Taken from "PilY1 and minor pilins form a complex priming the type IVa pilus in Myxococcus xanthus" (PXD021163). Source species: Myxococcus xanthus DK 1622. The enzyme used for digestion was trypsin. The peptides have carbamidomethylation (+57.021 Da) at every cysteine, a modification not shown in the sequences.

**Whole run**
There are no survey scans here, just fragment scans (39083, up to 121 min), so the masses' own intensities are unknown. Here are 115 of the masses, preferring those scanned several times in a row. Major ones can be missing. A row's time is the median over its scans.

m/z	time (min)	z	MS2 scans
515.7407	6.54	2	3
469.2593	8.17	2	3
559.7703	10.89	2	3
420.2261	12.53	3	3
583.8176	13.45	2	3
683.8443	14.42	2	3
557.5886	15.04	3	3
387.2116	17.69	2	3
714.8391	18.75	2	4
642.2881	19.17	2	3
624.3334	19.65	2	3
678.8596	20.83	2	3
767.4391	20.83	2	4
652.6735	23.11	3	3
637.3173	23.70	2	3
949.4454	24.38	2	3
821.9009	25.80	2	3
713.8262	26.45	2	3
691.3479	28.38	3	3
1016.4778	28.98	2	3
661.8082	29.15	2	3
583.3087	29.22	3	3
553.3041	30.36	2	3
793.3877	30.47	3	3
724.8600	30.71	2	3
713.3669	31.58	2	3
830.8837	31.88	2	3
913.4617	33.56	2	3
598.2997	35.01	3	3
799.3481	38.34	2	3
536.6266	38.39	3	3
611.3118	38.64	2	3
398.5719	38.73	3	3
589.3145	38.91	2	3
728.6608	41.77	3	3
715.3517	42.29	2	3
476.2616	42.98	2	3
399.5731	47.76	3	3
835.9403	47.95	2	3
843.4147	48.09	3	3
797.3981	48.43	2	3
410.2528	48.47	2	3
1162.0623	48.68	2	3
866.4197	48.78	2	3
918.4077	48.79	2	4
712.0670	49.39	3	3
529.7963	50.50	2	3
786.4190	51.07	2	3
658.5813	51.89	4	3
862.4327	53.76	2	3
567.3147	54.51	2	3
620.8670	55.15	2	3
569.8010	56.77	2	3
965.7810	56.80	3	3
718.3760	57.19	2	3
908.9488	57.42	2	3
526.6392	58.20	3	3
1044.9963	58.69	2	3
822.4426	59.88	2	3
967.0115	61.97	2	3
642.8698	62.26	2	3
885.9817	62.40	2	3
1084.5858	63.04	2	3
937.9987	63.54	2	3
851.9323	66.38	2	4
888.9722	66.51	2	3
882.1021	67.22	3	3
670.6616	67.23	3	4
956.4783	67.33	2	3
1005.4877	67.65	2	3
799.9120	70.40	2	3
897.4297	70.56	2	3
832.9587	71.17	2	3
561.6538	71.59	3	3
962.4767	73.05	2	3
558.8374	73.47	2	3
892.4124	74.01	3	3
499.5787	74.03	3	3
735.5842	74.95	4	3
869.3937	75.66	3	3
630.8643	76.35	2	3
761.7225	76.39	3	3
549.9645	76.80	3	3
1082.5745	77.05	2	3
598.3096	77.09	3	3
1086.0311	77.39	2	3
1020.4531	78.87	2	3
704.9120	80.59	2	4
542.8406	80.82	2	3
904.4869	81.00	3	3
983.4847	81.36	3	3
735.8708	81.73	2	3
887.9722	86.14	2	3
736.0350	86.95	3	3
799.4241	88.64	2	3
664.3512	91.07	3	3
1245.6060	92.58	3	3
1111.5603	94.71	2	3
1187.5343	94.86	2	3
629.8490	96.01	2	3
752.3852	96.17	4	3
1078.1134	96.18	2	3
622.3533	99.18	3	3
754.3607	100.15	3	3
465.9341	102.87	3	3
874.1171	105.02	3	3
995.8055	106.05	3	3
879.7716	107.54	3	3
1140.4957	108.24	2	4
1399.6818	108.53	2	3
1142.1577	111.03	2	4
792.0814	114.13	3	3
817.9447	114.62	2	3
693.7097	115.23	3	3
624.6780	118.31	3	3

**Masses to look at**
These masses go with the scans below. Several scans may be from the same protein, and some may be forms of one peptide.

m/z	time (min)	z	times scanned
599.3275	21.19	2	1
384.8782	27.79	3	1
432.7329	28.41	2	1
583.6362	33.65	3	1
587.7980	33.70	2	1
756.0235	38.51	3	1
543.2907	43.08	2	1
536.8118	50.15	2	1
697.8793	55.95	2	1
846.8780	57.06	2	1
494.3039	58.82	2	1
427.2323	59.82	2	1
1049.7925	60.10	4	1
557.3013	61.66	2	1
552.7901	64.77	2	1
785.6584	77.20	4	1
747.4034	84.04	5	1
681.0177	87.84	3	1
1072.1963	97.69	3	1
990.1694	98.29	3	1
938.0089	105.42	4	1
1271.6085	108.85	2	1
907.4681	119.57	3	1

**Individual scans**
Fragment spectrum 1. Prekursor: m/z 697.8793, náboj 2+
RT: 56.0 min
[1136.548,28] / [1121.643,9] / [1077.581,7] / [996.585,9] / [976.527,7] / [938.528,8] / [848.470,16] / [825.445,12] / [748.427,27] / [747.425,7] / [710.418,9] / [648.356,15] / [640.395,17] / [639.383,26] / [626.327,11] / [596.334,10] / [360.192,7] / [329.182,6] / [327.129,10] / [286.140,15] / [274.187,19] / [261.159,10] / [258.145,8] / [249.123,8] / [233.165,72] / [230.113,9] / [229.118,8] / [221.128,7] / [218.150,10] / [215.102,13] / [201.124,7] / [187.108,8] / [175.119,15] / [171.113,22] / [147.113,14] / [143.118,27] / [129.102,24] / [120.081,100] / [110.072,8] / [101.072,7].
What each peak is:
mz,ion
147.113,y1+ +K
218.150,y2+ +A
648.356,y6+
747.425,y7+ +V
848.470,y8+ +T
976.527,y9+ +Q
1077.581,y10+ +T
171.113,b2+ +AV
129.102,y1-H2O+
201.124,y2-NH3+
329.182,y3-H2O+
143.118,a2+
101.072,imm Q
120.081,imm F
Assignment: AVFTQTVTSLEAK
P(correct): 99%
Lower-ranked matches: -

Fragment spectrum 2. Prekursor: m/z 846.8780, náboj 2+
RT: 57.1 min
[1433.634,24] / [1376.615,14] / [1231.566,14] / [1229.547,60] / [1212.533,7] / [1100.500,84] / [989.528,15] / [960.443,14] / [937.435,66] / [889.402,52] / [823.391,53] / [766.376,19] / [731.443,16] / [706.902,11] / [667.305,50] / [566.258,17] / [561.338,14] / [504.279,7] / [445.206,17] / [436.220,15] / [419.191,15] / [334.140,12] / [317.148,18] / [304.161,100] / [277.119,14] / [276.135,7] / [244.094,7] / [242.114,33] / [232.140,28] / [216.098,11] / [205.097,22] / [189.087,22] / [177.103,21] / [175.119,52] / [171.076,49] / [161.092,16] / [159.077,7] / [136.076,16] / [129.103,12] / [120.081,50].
What each peak is:
mz,ion
175.119,y1+ +R
304.161,y2+ +E
419.191,y3+ +D
566.258,y4+ +F
667.305,y5+ +T
766.376,y6+ +V
823.391,y7+ +G
937.435,y8+ +N
1100.500,y9+ +Y
1229.547,y10+ +E
1376.615,y11+ +F
1433.634,y12+ +G
189.087,b2+ +TS
317.148,b4+ +AG
171.076,b2-H2O+
242.114,b3-H2O+
161.092,a2+
159.077,int SA
177.103,int GF-CO
205.097,int GF
216.098,int SAG
276.135,int AGF
277.119,int FE
334.140,int GFE
120.081,imm F
136.076,imm Y
Assignment: TSAGFEYNGVTFDER
P(correct): 99%
Lower-ranked matches: -

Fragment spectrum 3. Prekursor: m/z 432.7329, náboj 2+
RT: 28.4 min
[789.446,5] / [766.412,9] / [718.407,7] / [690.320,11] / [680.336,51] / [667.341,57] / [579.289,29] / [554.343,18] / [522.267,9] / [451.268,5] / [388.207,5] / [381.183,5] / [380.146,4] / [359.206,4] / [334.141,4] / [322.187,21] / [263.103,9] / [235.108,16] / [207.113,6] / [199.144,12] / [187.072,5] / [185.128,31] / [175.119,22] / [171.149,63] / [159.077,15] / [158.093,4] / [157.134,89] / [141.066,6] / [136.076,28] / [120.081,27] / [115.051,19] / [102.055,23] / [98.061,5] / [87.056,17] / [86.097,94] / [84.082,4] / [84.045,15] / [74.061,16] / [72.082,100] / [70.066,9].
What each peak is:
mz,ion
175.119,y1+ +R
322.187,y2+ +F
522.267,y4+ +AE
579.289,y5+ +G
680.336,y6+ +T
185.128,b2+ +AL
158.093,y1-NH3+
388.207,y7-H2O++
157.134,a2+
141.066,int TG-H2O
159.077,int TG
74.061,imm T
84.045,imm E-H2O
86.097,imm L/I
102.055,imm E
120.081,imm F
Assignment: ALTGAEFR
P(correct): 99%
Lower-ranked matches: -

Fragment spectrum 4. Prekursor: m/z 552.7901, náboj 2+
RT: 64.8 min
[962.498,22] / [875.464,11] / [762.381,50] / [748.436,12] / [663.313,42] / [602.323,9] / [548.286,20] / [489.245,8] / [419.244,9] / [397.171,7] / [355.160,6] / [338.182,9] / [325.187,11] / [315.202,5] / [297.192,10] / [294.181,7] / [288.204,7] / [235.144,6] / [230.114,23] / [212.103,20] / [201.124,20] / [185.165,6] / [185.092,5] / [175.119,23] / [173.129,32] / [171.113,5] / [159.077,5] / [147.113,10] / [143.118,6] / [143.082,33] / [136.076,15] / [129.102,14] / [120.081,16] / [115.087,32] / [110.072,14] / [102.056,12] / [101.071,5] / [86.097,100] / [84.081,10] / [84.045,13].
What each peak is:
mz,ion
175.119,y1+ +R
288.204,y2+ +L
419.244,y3+ +M
548.286,y4+ +E
663.313,y5+ +D
762.381,y6+ +V
875.464,y7+ +L
962.498,y8+ +S
143.082,b2+ +AA
230.114,b3+ +S
212.103,b3-H2O+
325.187,b4-H2O+
115.087,a2+
159.077,int AS
173.129,int SL-CO
201.124,int SL
84.045,imm E-H2O
86.097,imm L/I
102.056,imm E
Assignment: AASLVDEMLR
P(correct): 99%
Lower-ranked matches: -

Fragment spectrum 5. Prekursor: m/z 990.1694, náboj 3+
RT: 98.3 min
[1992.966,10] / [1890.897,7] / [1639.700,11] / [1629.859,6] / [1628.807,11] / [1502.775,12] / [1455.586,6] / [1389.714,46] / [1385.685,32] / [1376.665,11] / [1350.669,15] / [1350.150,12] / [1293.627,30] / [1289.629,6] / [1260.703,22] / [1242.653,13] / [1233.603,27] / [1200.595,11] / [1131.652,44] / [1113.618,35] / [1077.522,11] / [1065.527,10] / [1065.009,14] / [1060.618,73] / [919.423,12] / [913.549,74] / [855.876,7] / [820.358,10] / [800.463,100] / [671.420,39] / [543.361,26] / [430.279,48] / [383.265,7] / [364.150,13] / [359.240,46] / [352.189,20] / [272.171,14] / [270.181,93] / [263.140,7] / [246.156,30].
What each peak is:
mz,ion
246.156,y2+ +AR
359.240,y3+ +L
430.279,y4+ +A
543.361,y5+ +L
671.420,y6+ +Q
800.463,y7+ +E
913.549,y8+ +L
1060.618,y9+ +F
1131.652,y10+ +A
1260.703,y11+ +E
1890.897,y17+
1065.009,y19++ +HT
1200.595,y22++ +TGL
1293.627,y24++ +GE
1350.150,y25++ +L
1385.685,y26++ +A
270.181,b3+ +VVA
383.265,b4+ +L
919.423,b18++
1376.665,y26-H2O++
Assignment: VVALGETGLHTGGEEEEEAFLEQLALAR
P(correct): 99%
Lower-ranked matches: -

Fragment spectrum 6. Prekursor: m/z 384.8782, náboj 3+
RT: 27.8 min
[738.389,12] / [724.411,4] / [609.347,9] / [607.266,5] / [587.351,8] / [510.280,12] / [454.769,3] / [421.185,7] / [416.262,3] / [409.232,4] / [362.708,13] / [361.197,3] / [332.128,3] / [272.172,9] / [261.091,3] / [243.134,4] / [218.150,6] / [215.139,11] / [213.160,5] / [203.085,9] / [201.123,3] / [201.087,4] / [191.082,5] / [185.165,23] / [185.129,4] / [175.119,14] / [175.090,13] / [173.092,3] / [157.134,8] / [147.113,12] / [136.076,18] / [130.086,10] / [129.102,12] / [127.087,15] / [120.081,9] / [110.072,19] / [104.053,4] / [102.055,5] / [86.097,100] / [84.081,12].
What each peak is:
mz,ion
175.119,y1+ +R
272.172,y2+ +P
409.232,y3+ +H
510.280,y4+ +T
609.347,y5+ +V
738.389,y6+ +E
213.160,b2+ +VI
185.165,a2+
157.134,int IA-CO
175.090,int AM-CO
185.129,int IA
201.123,int VT
203.085,int AM
261.091,int ME
332.128,int AME
86.097,imm L/I
102.055,imm E
104.053,imm M
110.072,imm H
Assignment: VIAMEVTHPR
P(correct): 99%
Lower-ranked matches: -

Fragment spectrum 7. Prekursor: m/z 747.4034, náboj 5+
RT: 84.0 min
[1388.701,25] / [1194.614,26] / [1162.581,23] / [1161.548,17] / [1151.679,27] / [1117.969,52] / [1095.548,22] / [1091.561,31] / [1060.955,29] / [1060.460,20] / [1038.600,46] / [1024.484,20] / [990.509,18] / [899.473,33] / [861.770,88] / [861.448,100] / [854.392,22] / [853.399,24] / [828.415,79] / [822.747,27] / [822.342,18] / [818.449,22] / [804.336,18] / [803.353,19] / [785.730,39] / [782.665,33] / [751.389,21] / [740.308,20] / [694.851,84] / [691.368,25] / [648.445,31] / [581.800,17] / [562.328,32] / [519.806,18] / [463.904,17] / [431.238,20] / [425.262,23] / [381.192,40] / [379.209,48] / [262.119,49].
What each peak is: none made
Assignment: not identified

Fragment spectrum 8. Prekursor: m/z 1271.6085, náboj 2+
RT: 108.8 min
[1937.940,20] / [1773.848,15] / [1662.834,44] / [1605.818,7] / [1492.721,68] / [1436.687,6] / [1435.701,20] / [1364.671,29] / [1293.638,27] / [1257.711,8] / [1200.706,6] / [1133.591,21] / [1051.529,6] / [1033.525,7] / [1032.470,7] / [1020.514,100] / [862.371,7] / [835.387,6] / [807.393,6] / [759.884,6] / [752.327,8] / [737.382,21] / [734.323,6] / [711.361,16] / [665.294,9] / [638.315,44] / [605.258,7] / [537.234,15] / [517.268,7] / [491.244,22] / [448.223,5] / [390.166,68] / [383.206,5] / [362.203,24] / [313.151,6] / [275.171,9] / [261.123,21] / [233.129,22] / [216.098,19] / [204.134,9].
What each peak is:
mz,ion
204.134,y2+ +GK
275.171,y3+ +A
362.203,y4+ +S
491.244,y5+ +E
638.315,y6+ +F
737.382,y7+ +V
1020.514,y9+ +PW
1133.591,y10+ +L
1293.638,y11+ +C
1364.671,y12+ +A
1435.701,y13+ +A
1492.721,y14+ +G
1605.818,y15+ +L
1662.834,y16+ +G
1937.940,y18+ +FQ
216.098,b2+ +TN
313.151,b3+ +P
605.258,b5+ +YE
752.327,b6+ +F
1773.848,y17-NH3+
734.323,b6-H2O+
862.371,b7-H2O+
1032.470,b9-H2O+
233.129,int PY-CO
261.123,int PY
383.206,int PWV
390.166,int PYE
537.234,int PYEF
665.294,int PYEFQ
Assignment: TNPYEFQGLGAACLPWVFESAGK
P(correct): 99%
Lower-ranked matches: -

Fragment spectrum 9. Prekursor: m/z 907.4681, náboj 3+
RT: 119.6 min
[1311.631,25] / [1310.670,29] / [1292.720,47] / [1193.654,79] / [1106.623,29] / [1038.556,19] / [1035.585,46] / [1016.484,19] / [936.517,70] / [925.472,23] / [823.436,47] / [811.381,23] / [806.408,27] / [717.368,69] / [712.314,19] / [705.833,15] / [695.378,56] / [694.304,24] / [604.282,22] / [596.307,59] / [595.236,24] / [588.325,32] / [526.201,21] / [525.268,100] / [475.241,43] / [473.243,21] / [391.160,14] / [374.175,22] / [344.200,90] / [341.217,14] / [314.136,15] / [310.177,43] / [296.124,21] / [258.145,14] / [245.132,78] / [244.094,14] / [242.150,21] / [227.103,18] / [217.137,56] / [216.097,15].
What each peak is:
mz,ion
310.177,y2+ +YK
525.268,y4+ +SQ
596.307,y5+ +A
695.378,y6+ +V
823.436,y7+ +Q
936.517,y8+ +L
1035.585,y9+ +V
1106.623,y10+ +A
1193.654,y11+ +S
1292.720,y12+ +V
245.132,b2+ +MI
344.200,b3+ +V
475.241,b4+ +M
588.325,b5+ +L
717.368,b6+ +E
1016.484,b9+ +PDS
806.408,y7-NH3+
217.137,a2+
216.097,int SQ
227.103,int EP
242.150,int LQ
258.145,int VSA
296.124,int SPE-H2O
314.136,int SPE
341.217,int VLQ
374.175,int MLE
473.243,int VMLE
Assignment: MIVMLEPDSPESVVSAVLQVASQYK
P(correct): 99%
Lower-ranked matches: -

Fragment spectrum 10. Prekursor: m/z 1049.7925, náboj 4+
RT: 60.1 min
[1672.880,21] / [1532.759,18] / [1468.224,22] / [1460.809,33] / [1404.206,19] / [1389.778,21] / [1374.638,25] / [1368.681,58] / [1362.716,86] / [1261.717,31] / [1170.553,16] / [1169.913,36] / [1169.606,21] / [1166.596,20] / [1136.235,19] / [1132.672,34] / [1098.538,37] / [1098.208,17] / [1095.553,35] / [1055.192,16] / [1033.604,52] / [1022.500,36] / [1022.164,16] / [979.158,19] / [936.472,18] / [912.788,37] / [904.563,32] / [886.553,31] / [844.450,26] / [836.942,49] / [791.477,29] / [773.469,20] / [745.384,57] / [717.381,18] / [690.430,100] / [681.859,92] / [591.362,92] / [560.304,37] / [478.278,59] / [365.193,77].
What each peak is: none made
Assignment: unknown

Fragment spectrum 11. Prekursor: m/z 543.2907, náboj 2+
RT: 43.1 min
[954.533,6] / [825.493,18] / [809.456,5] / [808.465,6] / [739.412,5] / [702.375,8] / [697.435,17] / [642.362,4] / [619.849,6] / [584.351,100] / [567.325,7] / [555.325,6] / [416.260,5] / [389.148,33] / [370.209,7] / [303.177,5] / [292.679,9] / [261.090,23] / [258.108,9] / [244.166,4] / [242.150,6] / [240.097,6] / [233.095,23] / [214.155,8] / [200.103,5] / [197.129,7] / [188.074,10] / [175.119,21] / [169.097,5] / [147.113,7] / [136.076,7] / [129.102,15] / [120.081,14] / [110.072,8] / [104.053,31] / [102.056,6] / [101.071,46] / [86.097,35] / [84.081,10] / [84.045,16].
What each peak is:
mz,ion
175.119,y1+ +R
303.177,y2+ +Q
416.260,y3+ +L
584.351,y5+ +PA
292.679,y5++
697.435,y6+ +L
825.493,y7+ +Q
954.533,y8+ +E
261.090,b2+ +ME
389.148,b3+ +Q
567.325,y5-NH3+
808.465,y7-NH3+
233.095,a2+
169.097,int PA
214.155,int QL-CO
240.097,int EQ-H2O
242.150,int QL
258.108,int EQ
84.045,imm E-H2O
86.097,imm L/I
101.071,imm Q
102.056,imm E
104.053,imm M
Assignment: MEQLPALQR
P(correct): 99%
Lower-ranked matches: -

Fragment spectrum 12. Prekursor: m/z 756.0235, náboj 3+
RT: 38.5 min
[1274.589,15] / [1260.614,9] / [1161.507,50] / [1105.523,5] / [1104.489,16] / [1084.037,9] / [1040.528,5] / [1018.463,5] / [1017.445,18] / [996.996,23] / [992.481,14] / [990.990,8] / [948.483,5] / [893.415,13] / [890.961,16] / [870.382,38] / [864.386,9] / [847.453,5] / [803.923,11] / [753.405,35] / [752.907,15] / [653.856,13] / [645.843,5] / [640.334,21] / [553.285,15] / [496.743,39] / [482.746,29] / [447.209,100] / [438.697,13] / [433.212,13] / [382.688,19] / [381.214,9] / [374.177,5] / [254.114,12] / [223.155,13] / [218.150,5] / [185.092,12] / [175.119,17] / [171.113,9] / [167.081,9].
What each peak is: none made
Assignment: unassigned

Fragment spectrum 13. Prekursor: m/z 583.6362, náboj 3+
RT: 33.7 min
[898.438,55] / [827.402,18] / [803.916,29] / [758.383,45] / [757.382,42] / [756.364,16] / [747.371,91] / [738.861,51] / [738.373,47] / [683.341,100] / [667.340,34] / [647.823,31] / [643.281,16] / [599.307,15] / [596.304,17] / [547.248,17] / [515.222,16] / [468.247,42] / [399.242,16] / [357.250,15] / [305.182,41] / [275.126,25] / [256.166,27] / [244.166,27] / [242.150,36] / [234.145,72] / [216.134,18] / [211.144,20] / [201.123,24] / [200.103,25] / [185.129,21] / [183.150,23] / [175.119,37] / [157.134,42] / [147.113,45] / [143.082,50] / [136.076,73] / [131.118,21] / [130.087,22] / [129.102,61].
What each peak is:
mz,ion
147.113,y1+ +K
234.145,y2+ +S
305.182,y3+ +A
468.247,y4+ +Y
596.304,y5+ +Q
667.340,y6+ +A
738.373,y7+ +A
647.823,y12++
683.341,y13++ +A
747.371,y14++ +Q
803.916,y15++ +I
143.082,b2+ +AA
256.166,b3+ +I
898.438,b9+
758.383,b15++
129.102,y1-H2O+
130.087,y1-NH3+
216.134,y2-H2O+
738.861,y14-NH3++
157.134,int AI-CO
185.129,int AI
200.103,int QA
242.150,int IQ
136.076,imm Y
Assignment: AAIQAGRDDLAAQYASK
P(correct): 99%
Lower-ranked matches: -

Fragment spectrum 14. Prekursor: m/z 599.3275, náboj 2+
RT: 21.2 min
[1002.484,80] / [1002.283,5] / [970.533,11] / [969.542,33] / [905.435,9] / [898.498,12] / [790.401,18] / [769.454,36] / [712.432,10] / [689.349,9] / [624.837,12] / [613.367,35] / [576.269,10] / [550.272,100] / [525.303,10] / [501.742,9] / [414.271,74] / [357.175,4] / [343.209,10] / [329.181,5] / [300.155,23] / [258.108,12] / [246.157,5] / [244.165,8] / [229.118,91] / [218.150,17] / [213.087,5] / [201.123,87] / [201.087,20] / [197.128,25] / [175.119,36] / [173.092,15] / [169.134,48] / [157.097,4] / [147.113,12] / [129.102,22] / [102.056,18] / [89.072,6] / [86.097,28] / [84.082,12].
What each peak is:
mz,ion
147.113,y1+ +K
218.150,y2+ +A
414.271,y4+ +PV
613.367,y6+ +AQ
712.432,y7+ +V
769.454,y8+ +G
898.498,y9+ +E
969.542,y10+ +A
229.118,b2+ +VE
300.155,b3+ +A
129.102,y1-H2O+
525.303,y5-NH3+
201.123,a2+
157.097,int GV
173.092,int EA-CO
201.087,int EA
258.108,int AEG
357.175,int AEGV
84.082,imm K-NH3
102.056,imm E
Assignment: VEAEGVAQPVAK
P(correct): 99%
Lower-ranked matches: -
Probable second peptide in the scan: VPPDTLASQDR, charge 2, m/z 599.81; its peaks: y1+ 175.119, b2+ 197.128, y5+ 576.269, y7+ 790.401, y8+ 905.435, y9+ 1002.484

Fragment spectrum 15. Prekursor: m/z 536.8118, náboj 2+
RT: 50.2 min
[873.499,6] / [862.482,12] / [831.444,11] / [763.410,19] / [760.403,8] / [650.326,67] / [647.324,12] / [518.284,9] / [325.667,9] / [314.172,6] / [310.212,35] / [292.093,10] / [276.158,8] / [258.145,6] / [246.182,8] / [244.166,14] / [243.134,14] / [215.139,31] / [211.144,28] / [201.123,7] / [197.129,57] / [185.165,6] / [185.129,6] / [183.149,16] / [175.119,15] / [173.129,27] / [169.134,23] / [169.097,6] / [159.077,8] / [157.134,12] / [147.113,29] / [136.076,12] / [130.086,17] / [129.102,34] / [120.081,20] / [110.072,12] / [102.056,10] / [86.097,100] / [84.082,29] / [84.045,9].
What each peak is:
mz,ion
175.119,y1+ +R
650.326,y6+
325.667,y6++
763.410,y7+ +L
862.482,y8+ +V
211.144,b2+ +LP
310.212,b3+ +V
183.149,a2+
169.097,int PA
169.134,int PV-CO
197.129,int PV
86.097,imm L/I
136.076,imm Y
Assignment: LPVLPAGSYR
P(correct): 90%
Lower-ranked matches: -

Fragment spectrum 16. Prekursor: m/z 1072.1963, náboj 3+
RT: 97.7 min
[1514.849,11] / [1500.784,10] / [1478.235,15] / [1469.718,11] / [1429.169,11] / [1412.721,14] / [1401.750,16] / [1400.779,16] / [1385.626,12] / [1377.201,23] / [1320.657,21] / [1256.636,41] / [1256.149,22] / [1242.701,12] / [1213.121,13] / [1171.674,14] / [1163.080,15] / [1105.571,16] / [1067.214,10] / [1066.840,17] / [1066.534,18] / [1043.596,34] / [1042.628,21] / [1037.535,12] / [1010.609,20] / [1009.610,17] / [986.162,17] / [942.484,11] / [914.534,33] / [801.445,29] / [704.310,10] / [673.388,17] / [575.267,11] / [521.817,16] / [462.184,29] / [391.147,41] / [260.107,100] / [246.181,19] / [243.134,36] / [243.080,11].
What each peak is:
mz,ion
246.181,y2+ +VK
673.388,y6+
801.445,y7+ +Q
914.534,y8+ +I
1042.628,y9+ +K
521.817,y9++
1171.674,y10+ +E
1242.701,y11+ +A
1500.784,y13+ +EE
1105.571,y20++
1163.080,y21++ +D
1320.657,y24++ +ESV
1377.201,y25++ +L
1412.721,y26++ +A
1478.235,y27++ +M
260.107,b2+ +MQ
391.147,b3+ +M
462.184,b4+ +A
575.267,b5+ +L
704.310,b6+ +E
1385.626,b13+
942.484,y17-NH3++
1469.718,y27-NH3++
243.080,b2-NH3+
243.134,int LE
Assignment: MQMALESVDHTAASIEEEAEKIQANELVK
P(correct): 99%
Lower-ranked matches: -

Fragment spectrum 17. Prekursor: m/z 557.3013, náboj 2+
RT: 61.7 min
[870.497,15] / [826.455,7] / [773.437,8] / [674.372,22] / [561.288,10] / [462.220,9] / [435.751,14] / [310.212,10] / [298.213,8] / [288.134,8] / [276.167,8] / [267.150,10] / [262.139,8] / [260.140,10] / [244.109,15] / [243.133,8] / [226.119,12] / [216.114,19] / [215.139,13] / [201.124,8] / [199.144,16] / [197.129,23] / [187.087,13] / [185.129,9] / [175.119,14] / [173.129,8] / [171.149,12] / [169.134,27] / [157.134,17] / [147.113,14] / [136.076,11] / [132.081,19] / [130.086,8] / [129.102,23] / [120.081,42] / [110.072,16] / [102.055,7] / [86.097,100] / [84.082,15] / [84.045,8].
What each peak is:
mz,ion
147.113,y1+ +K
262.139,y2+ +D
462.220,y4+ +AE
561.288,y5+ +V
674.372,y6+ +L
773.437,y7+ +V
870.497,y8+ +P
435.751,y8++
244.109,b2+ +GW
129.102,y1-H2O+
130.086,y1-NH3+
216.114,a2+
310.212,int PVL
84.045,imm E-H2O
84.082,imm K-NH3
86.097,imm L/I
102.055,imm E
Assignment: GWPVLVAEDK
P(correct): 99%
Lower-ranked matches: -

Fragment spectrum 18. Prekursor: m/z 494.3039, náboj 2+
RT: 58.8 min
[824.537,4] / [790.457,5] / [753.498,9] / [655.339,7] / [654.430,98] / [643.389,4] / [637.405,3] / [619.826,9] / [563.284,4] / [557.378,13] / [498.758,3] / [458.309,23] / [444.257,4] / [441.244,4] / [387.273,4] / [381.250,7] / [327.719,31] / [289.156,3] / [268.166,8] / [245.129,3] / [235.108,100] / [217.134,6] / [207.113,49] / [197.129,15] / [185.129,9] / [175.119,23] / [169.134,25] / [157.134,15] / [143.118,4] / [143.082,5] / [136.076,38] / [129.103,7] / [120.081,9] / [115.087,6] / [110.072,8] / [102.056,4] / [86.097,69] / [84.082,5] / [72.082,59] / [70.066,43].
What each peak is:
mz,ion
175.119,y1+ +R
387.273,y3+ +LV
458.309,y4+ +A
557.378,y5+ +V
654.430,y6+ +P
327.719,y6++
753.498,y7+ +V
824.537,y8+ +A
235.108,b2+ +YA
637.405,y6-NH3+
207.113,a2+
157.134,int AL-CO
169.134,int VP-CO
185.129,int AL
197.129,int VP
268.166,int AVP
381.250,int PVAL
70.066,imm P
72.082,imm V
86.097,imm L/I
136.076,imm Y
Assignment: YAVPVALVR
P(correct): 99%
Lower-ranked matches: -

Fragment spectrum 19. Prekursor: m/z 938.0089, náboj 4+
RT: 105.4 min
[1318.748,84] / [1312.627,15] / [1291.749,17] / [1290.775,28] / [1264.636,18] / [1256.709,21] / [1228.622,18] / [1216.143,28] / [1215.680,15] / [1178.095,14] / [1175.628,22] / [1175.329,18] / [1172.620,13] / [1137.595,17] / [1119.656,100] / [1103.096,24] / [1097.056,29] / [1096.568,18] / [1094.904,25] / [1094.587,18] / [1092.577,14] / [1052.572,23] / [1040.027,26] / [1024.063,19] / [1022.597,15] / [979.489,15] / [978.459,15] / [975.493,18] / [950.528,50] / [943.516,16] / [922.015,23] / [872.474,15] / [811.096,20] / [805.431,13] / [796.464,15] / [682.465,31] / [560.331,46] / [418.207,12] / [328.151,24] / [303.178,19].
What each peak is:
mz,ion
682.465,y6+
1022.597,y9+ +PQD
1119.656,y10+ +P
560.331,y10++
1256.709,y11+ +H
922.015,y17++
950.528,y18++ +G
1024.063,y19++ +F
1052.572,y20++ +G
1103.096,y21++ +T
1216.143,y23++ +PE
811.096,y23+++
1094.587,y32+++
796.464,b7+
1318.748,b13+
328.151,int PET
Assignment: ILLQGDRPPSLGAPETGFGPSAIFAHPPQDLPALLR
P(correct): 90%
Lower-ranked matches: -

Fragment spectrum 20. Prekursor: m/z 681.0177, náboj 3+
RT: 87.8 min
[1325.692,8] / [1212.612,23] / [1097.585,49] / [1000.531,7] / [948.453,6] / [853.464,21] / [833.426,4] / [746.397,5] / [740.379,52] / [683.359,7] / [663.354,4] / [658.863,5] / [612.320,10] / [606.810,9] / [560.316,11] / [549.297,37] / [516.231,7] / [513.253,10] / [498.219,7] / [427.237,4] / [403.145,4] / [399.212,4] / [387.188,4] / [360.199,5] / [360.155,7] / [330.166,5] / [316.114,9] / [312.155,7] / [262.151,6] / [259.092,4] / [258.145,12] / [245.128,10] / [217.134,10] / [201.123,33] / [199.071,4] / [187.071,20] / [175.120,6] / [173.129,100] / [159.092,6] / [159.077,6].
What each peak is:
mz,ion
175.120,y1+ +R
262.151,y2+ +S
399.212,y3+ +H
513.253,y4+ +N
612.320,y5+ +V
683.359,y6+ +A
740.379,y7+ +G
853.464,y8+ +L
427.237,y8++
1000.531,y9+ +F
1097.585,y10+ +P
549.297,y10++
1212.612,y11+ +D
606.810,y11++
1325.692,y12+ +I
663.354,y12++
201.123,b2+ +SL
258.145,b3+ +G
387.188,b4+ +E
516.231,b5+ +E
498.219,b5-H2O+
173.129,a2+
159.077,int GE-CO
187.071,int GE
217.134,int PF-CO
245.128,int PF
259.092,int EE
312.155,int ESL-H2O
316.114,int GEE
330.166,int ESL
360.155,int DPF
403.145,int GEES
Assignment: SLGEESLIDPFLGAVNHSR
P(correct): 99%
Lower-ranked matches: -
Probable second peptide in the scan: TTSTTVGGFLQDSWSIANR, charge 3, m/z 681.00; its peaks: y3+ 360.199, y5+ 560.316, y6+ 746.397, y7+ 833.426, y8+ 948.453

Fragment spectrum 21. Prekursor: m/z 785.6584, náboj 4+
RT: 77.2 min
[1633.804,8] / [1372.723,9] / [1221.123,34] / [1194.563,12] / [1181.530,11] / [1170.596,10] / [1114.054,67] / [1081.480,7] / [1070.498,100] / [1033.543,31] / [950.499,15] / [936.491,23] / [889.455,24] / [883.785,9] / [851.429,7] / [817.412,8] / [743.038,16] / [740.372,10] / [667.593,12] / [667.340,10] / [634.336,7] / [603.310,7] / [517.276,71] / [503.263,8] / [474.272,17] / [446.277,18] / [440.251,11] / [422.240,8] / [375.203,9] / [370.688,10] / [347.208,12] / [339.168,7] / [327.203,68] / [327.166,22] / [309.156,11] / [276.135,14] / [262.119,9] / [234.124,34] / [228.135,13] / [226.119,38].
What each peak is:
mz,ion
603.310,y5+
740.372,y6+ +H
370.688,y6++
936.491,y8+ +PV
1033.543,y9+ +P
517.276,y9++
1372.723,y12+ +PEL
950.499,y16++
1114.054,y19++ +PDD
743.038,y19+++
1170.596,y20++ +L
1221.123,y21++ +T
327.203,b3+ +LVN
474.272,b4+ +F
889.455,b23+++
446.277,a4+
226.119,int PQ
234.124,int NF-CO
262.119,int NF
309.156,int PQT-H2O
327.166,int PQT
440.251,int PQTL
Assignment: LVNFPQTLPDDERLEPELPPVHEAVER
P(correct): 90%
Lower-ranked matches: -

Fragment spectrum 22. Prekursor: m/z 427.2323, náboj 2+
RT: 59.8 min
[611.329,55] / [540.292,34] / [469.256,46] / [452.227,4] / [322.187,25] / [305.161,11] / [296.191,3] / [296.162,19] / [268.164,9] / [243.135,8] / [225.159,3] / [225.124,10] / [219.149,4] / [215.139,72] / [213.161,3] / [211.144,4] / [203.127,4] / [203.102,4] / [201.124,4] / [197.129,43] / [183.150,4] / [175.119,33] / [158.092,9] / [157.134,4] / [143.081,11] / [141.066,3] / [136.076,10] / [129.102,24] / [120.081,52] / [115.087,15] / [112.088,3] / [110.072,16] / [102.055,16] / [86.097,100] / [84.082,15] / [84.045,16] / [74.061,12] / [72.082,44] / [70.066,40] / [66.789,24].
What each peak is:
mz,ion
175.119,y1+ +R
322.187,y2+ +F
469.256,y3+ +F
540.292,y4+ +A
611.329,y5+ +A
243.135,b2+ +EL
158.092,y1-NH3+
305.161,y2-NH3+
452.227,y3-NH3+
225.124,b2-H2O+
296.162,b3-H2O+
102.055,a1+
215.139,a2+
115.087,int AA-CO
143.081,int AA
84.045,imm E-H2O
86.097,imm L/I
112.088,imm R-NH3
120.081,imm F
Assignment: ELAAFFR
P(correct): 99%
Lower-ranked matches: -

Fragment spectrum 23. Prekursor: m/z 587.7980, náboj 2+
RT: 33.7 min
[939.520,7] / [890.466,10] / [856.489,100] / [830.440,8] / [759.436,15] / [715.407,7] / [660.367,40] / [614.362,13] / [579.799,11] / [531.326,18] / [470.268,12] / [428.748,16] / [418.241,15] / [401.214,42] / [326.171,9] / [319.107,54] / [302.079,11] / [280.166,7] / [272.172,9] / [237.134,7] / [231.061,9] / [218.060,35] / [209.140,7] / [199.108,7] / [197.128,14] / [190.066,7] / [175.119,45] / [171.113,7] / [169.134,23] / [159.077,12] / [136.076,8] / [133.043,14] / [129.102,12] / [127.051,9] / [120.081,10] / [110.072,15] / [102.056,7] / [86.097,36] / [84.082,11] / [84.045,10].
What each peak is:
mz,ion
175.119,y1+ +R
418.241,y4+ +AAT
531.326,y5+ +L
660.367,y6+ +E
759.436,y7+ +V
856.489,y8+ +P
428.748,y8++
218.060,b2+ +CG
319.107,b3+ +T
401.214,y4-NH3+
939.520,y9-H2O+
470.268,y9-H2O++
133.043,a1+
190.066,a2+
159.077,int GT
169.134,int PV-CO
171.113,int TP-CO
197.128,int PV
199.108,int TP
326.171,int PVE
84.045,imm E-H2O
86.097,imm L/I
102.056,imm E
Assignment: CGTPVELAATR
P(correct): 99%
Lower-ranked matches: -

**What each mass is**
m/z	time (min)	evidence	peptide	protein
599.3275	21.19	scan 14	VEAEGVAQPVAK	LysM domain protein (Q1DAN2)
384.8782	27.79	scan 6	VIAMEVTHPR	Phospho-2-dehydro-3-deoxyheptonate aldolase (Q1D7F5)
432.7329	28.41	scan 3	ALTGAEFR	Uncharacterized protein (Q1D952)
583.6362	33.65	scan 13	AAIQAGRDDLAAQYASK	PspA/IM30 family protein (Q1D0I2)
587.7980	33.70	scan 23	CGTPVELAATR	Uncharacterized protein (Q1D952)
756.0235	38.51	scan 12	unknown	-
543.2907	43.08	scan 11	MEQLPALQR	Phospho-2-dehydro-3-deoxyheptonate aldolase (Q1D7F5)
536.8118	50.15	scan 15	LPVLPAGSYR	LysM domain protein (Q1DAN2)
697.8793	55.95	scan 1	AVFTQTVTSLEAK	LysM domain protein (Q1DAN2)
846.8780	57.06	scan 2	TSAGFEYNGVTFDER	Phospho-2-dehydro-3-deoxyheptonate aldolase (Q1D7F5)
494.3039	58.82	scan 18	YAVPVALVR	Uncharacterized protein (Q1D952)
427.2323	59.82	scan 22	ELAAFFR	Uncharacterized protein (Q1D952)
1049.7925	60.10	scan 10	unknown	-
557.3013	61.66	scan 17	GWPVLVAEDK	Uncharacterized protein (Q1D952)
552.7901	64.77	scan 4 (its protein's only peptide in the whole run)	AASLVDEMLR	Uncharacterized protein (Q1DBA9) (rests on one peptide)
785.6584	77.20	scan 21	LVNFPQTLPDDERLEPELPPVHEAVER	Uncharacterized protein (Q1D952)
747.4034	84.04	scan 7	unknown	-
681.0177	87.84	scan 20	SLGEESLIDPFLGAVNHSR	Uncharacterized protein (Q1D952)
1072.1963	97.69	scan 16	MQMALESVDHTAASIEEEAEKIQANELVK	PspA/IM30 family protein (Q1D0I2)
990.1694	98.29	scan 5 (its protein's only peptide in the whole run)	VVALGETGLHTGGEEEEEAFLEQLALAR	Hydrolase, TatD family (Q1DCI4) (rests on one peptide)
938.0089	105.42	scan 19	ILLQGDRPPSLGAPETGFGPSAIFAHPPQDLPALLR	Uncharacterized protein (Q1D952)
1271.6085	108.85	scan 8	TNPYEFQGLGAACLPWVFESAGK	Phospho-2-dehydro-3-deoxyheptonate aldolase (Q1D7F5)
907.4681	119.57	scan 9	MIVMLEPDSPESVVSAVLQVASQYK	Phospho-2-dehydro-3-deoxyheptonate aldolase (Q1D7F5)

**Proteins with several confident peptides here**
- Scans 1, 14 and 15: 3 peptides of LysM domain protein (MXAN_2062, Q1DAN2). These scans cover residues 157-168 and 239-261 of its 298 residues.
- Scans 2, 6, 8, 9 and 11: 5 peptides of Phospho-2-dehydro-3-deoxyheptonate aldolase (MXAN_3219, Q1D7F5). These scans cover residues 1-25, 85-99, 140-162, 167-176 and 340-348 of its 372 residues.
- Scans 3, 17, 18, 19, 20, 21, 22 and 23: 8 peptides of Uncharacterized protein (MXAN_2602, Q1D952). These scans cover residues 13-47, 57-92, 121-129, 138-167, 169-175 and 181-190 of its 199 residues.
- Scans 13 and 16: 2 peptides of PspA/IM30 family protein (MXAN_5703, Q1D0I2). These scans cover residues 75-91 and 184-212 of its 245 residues.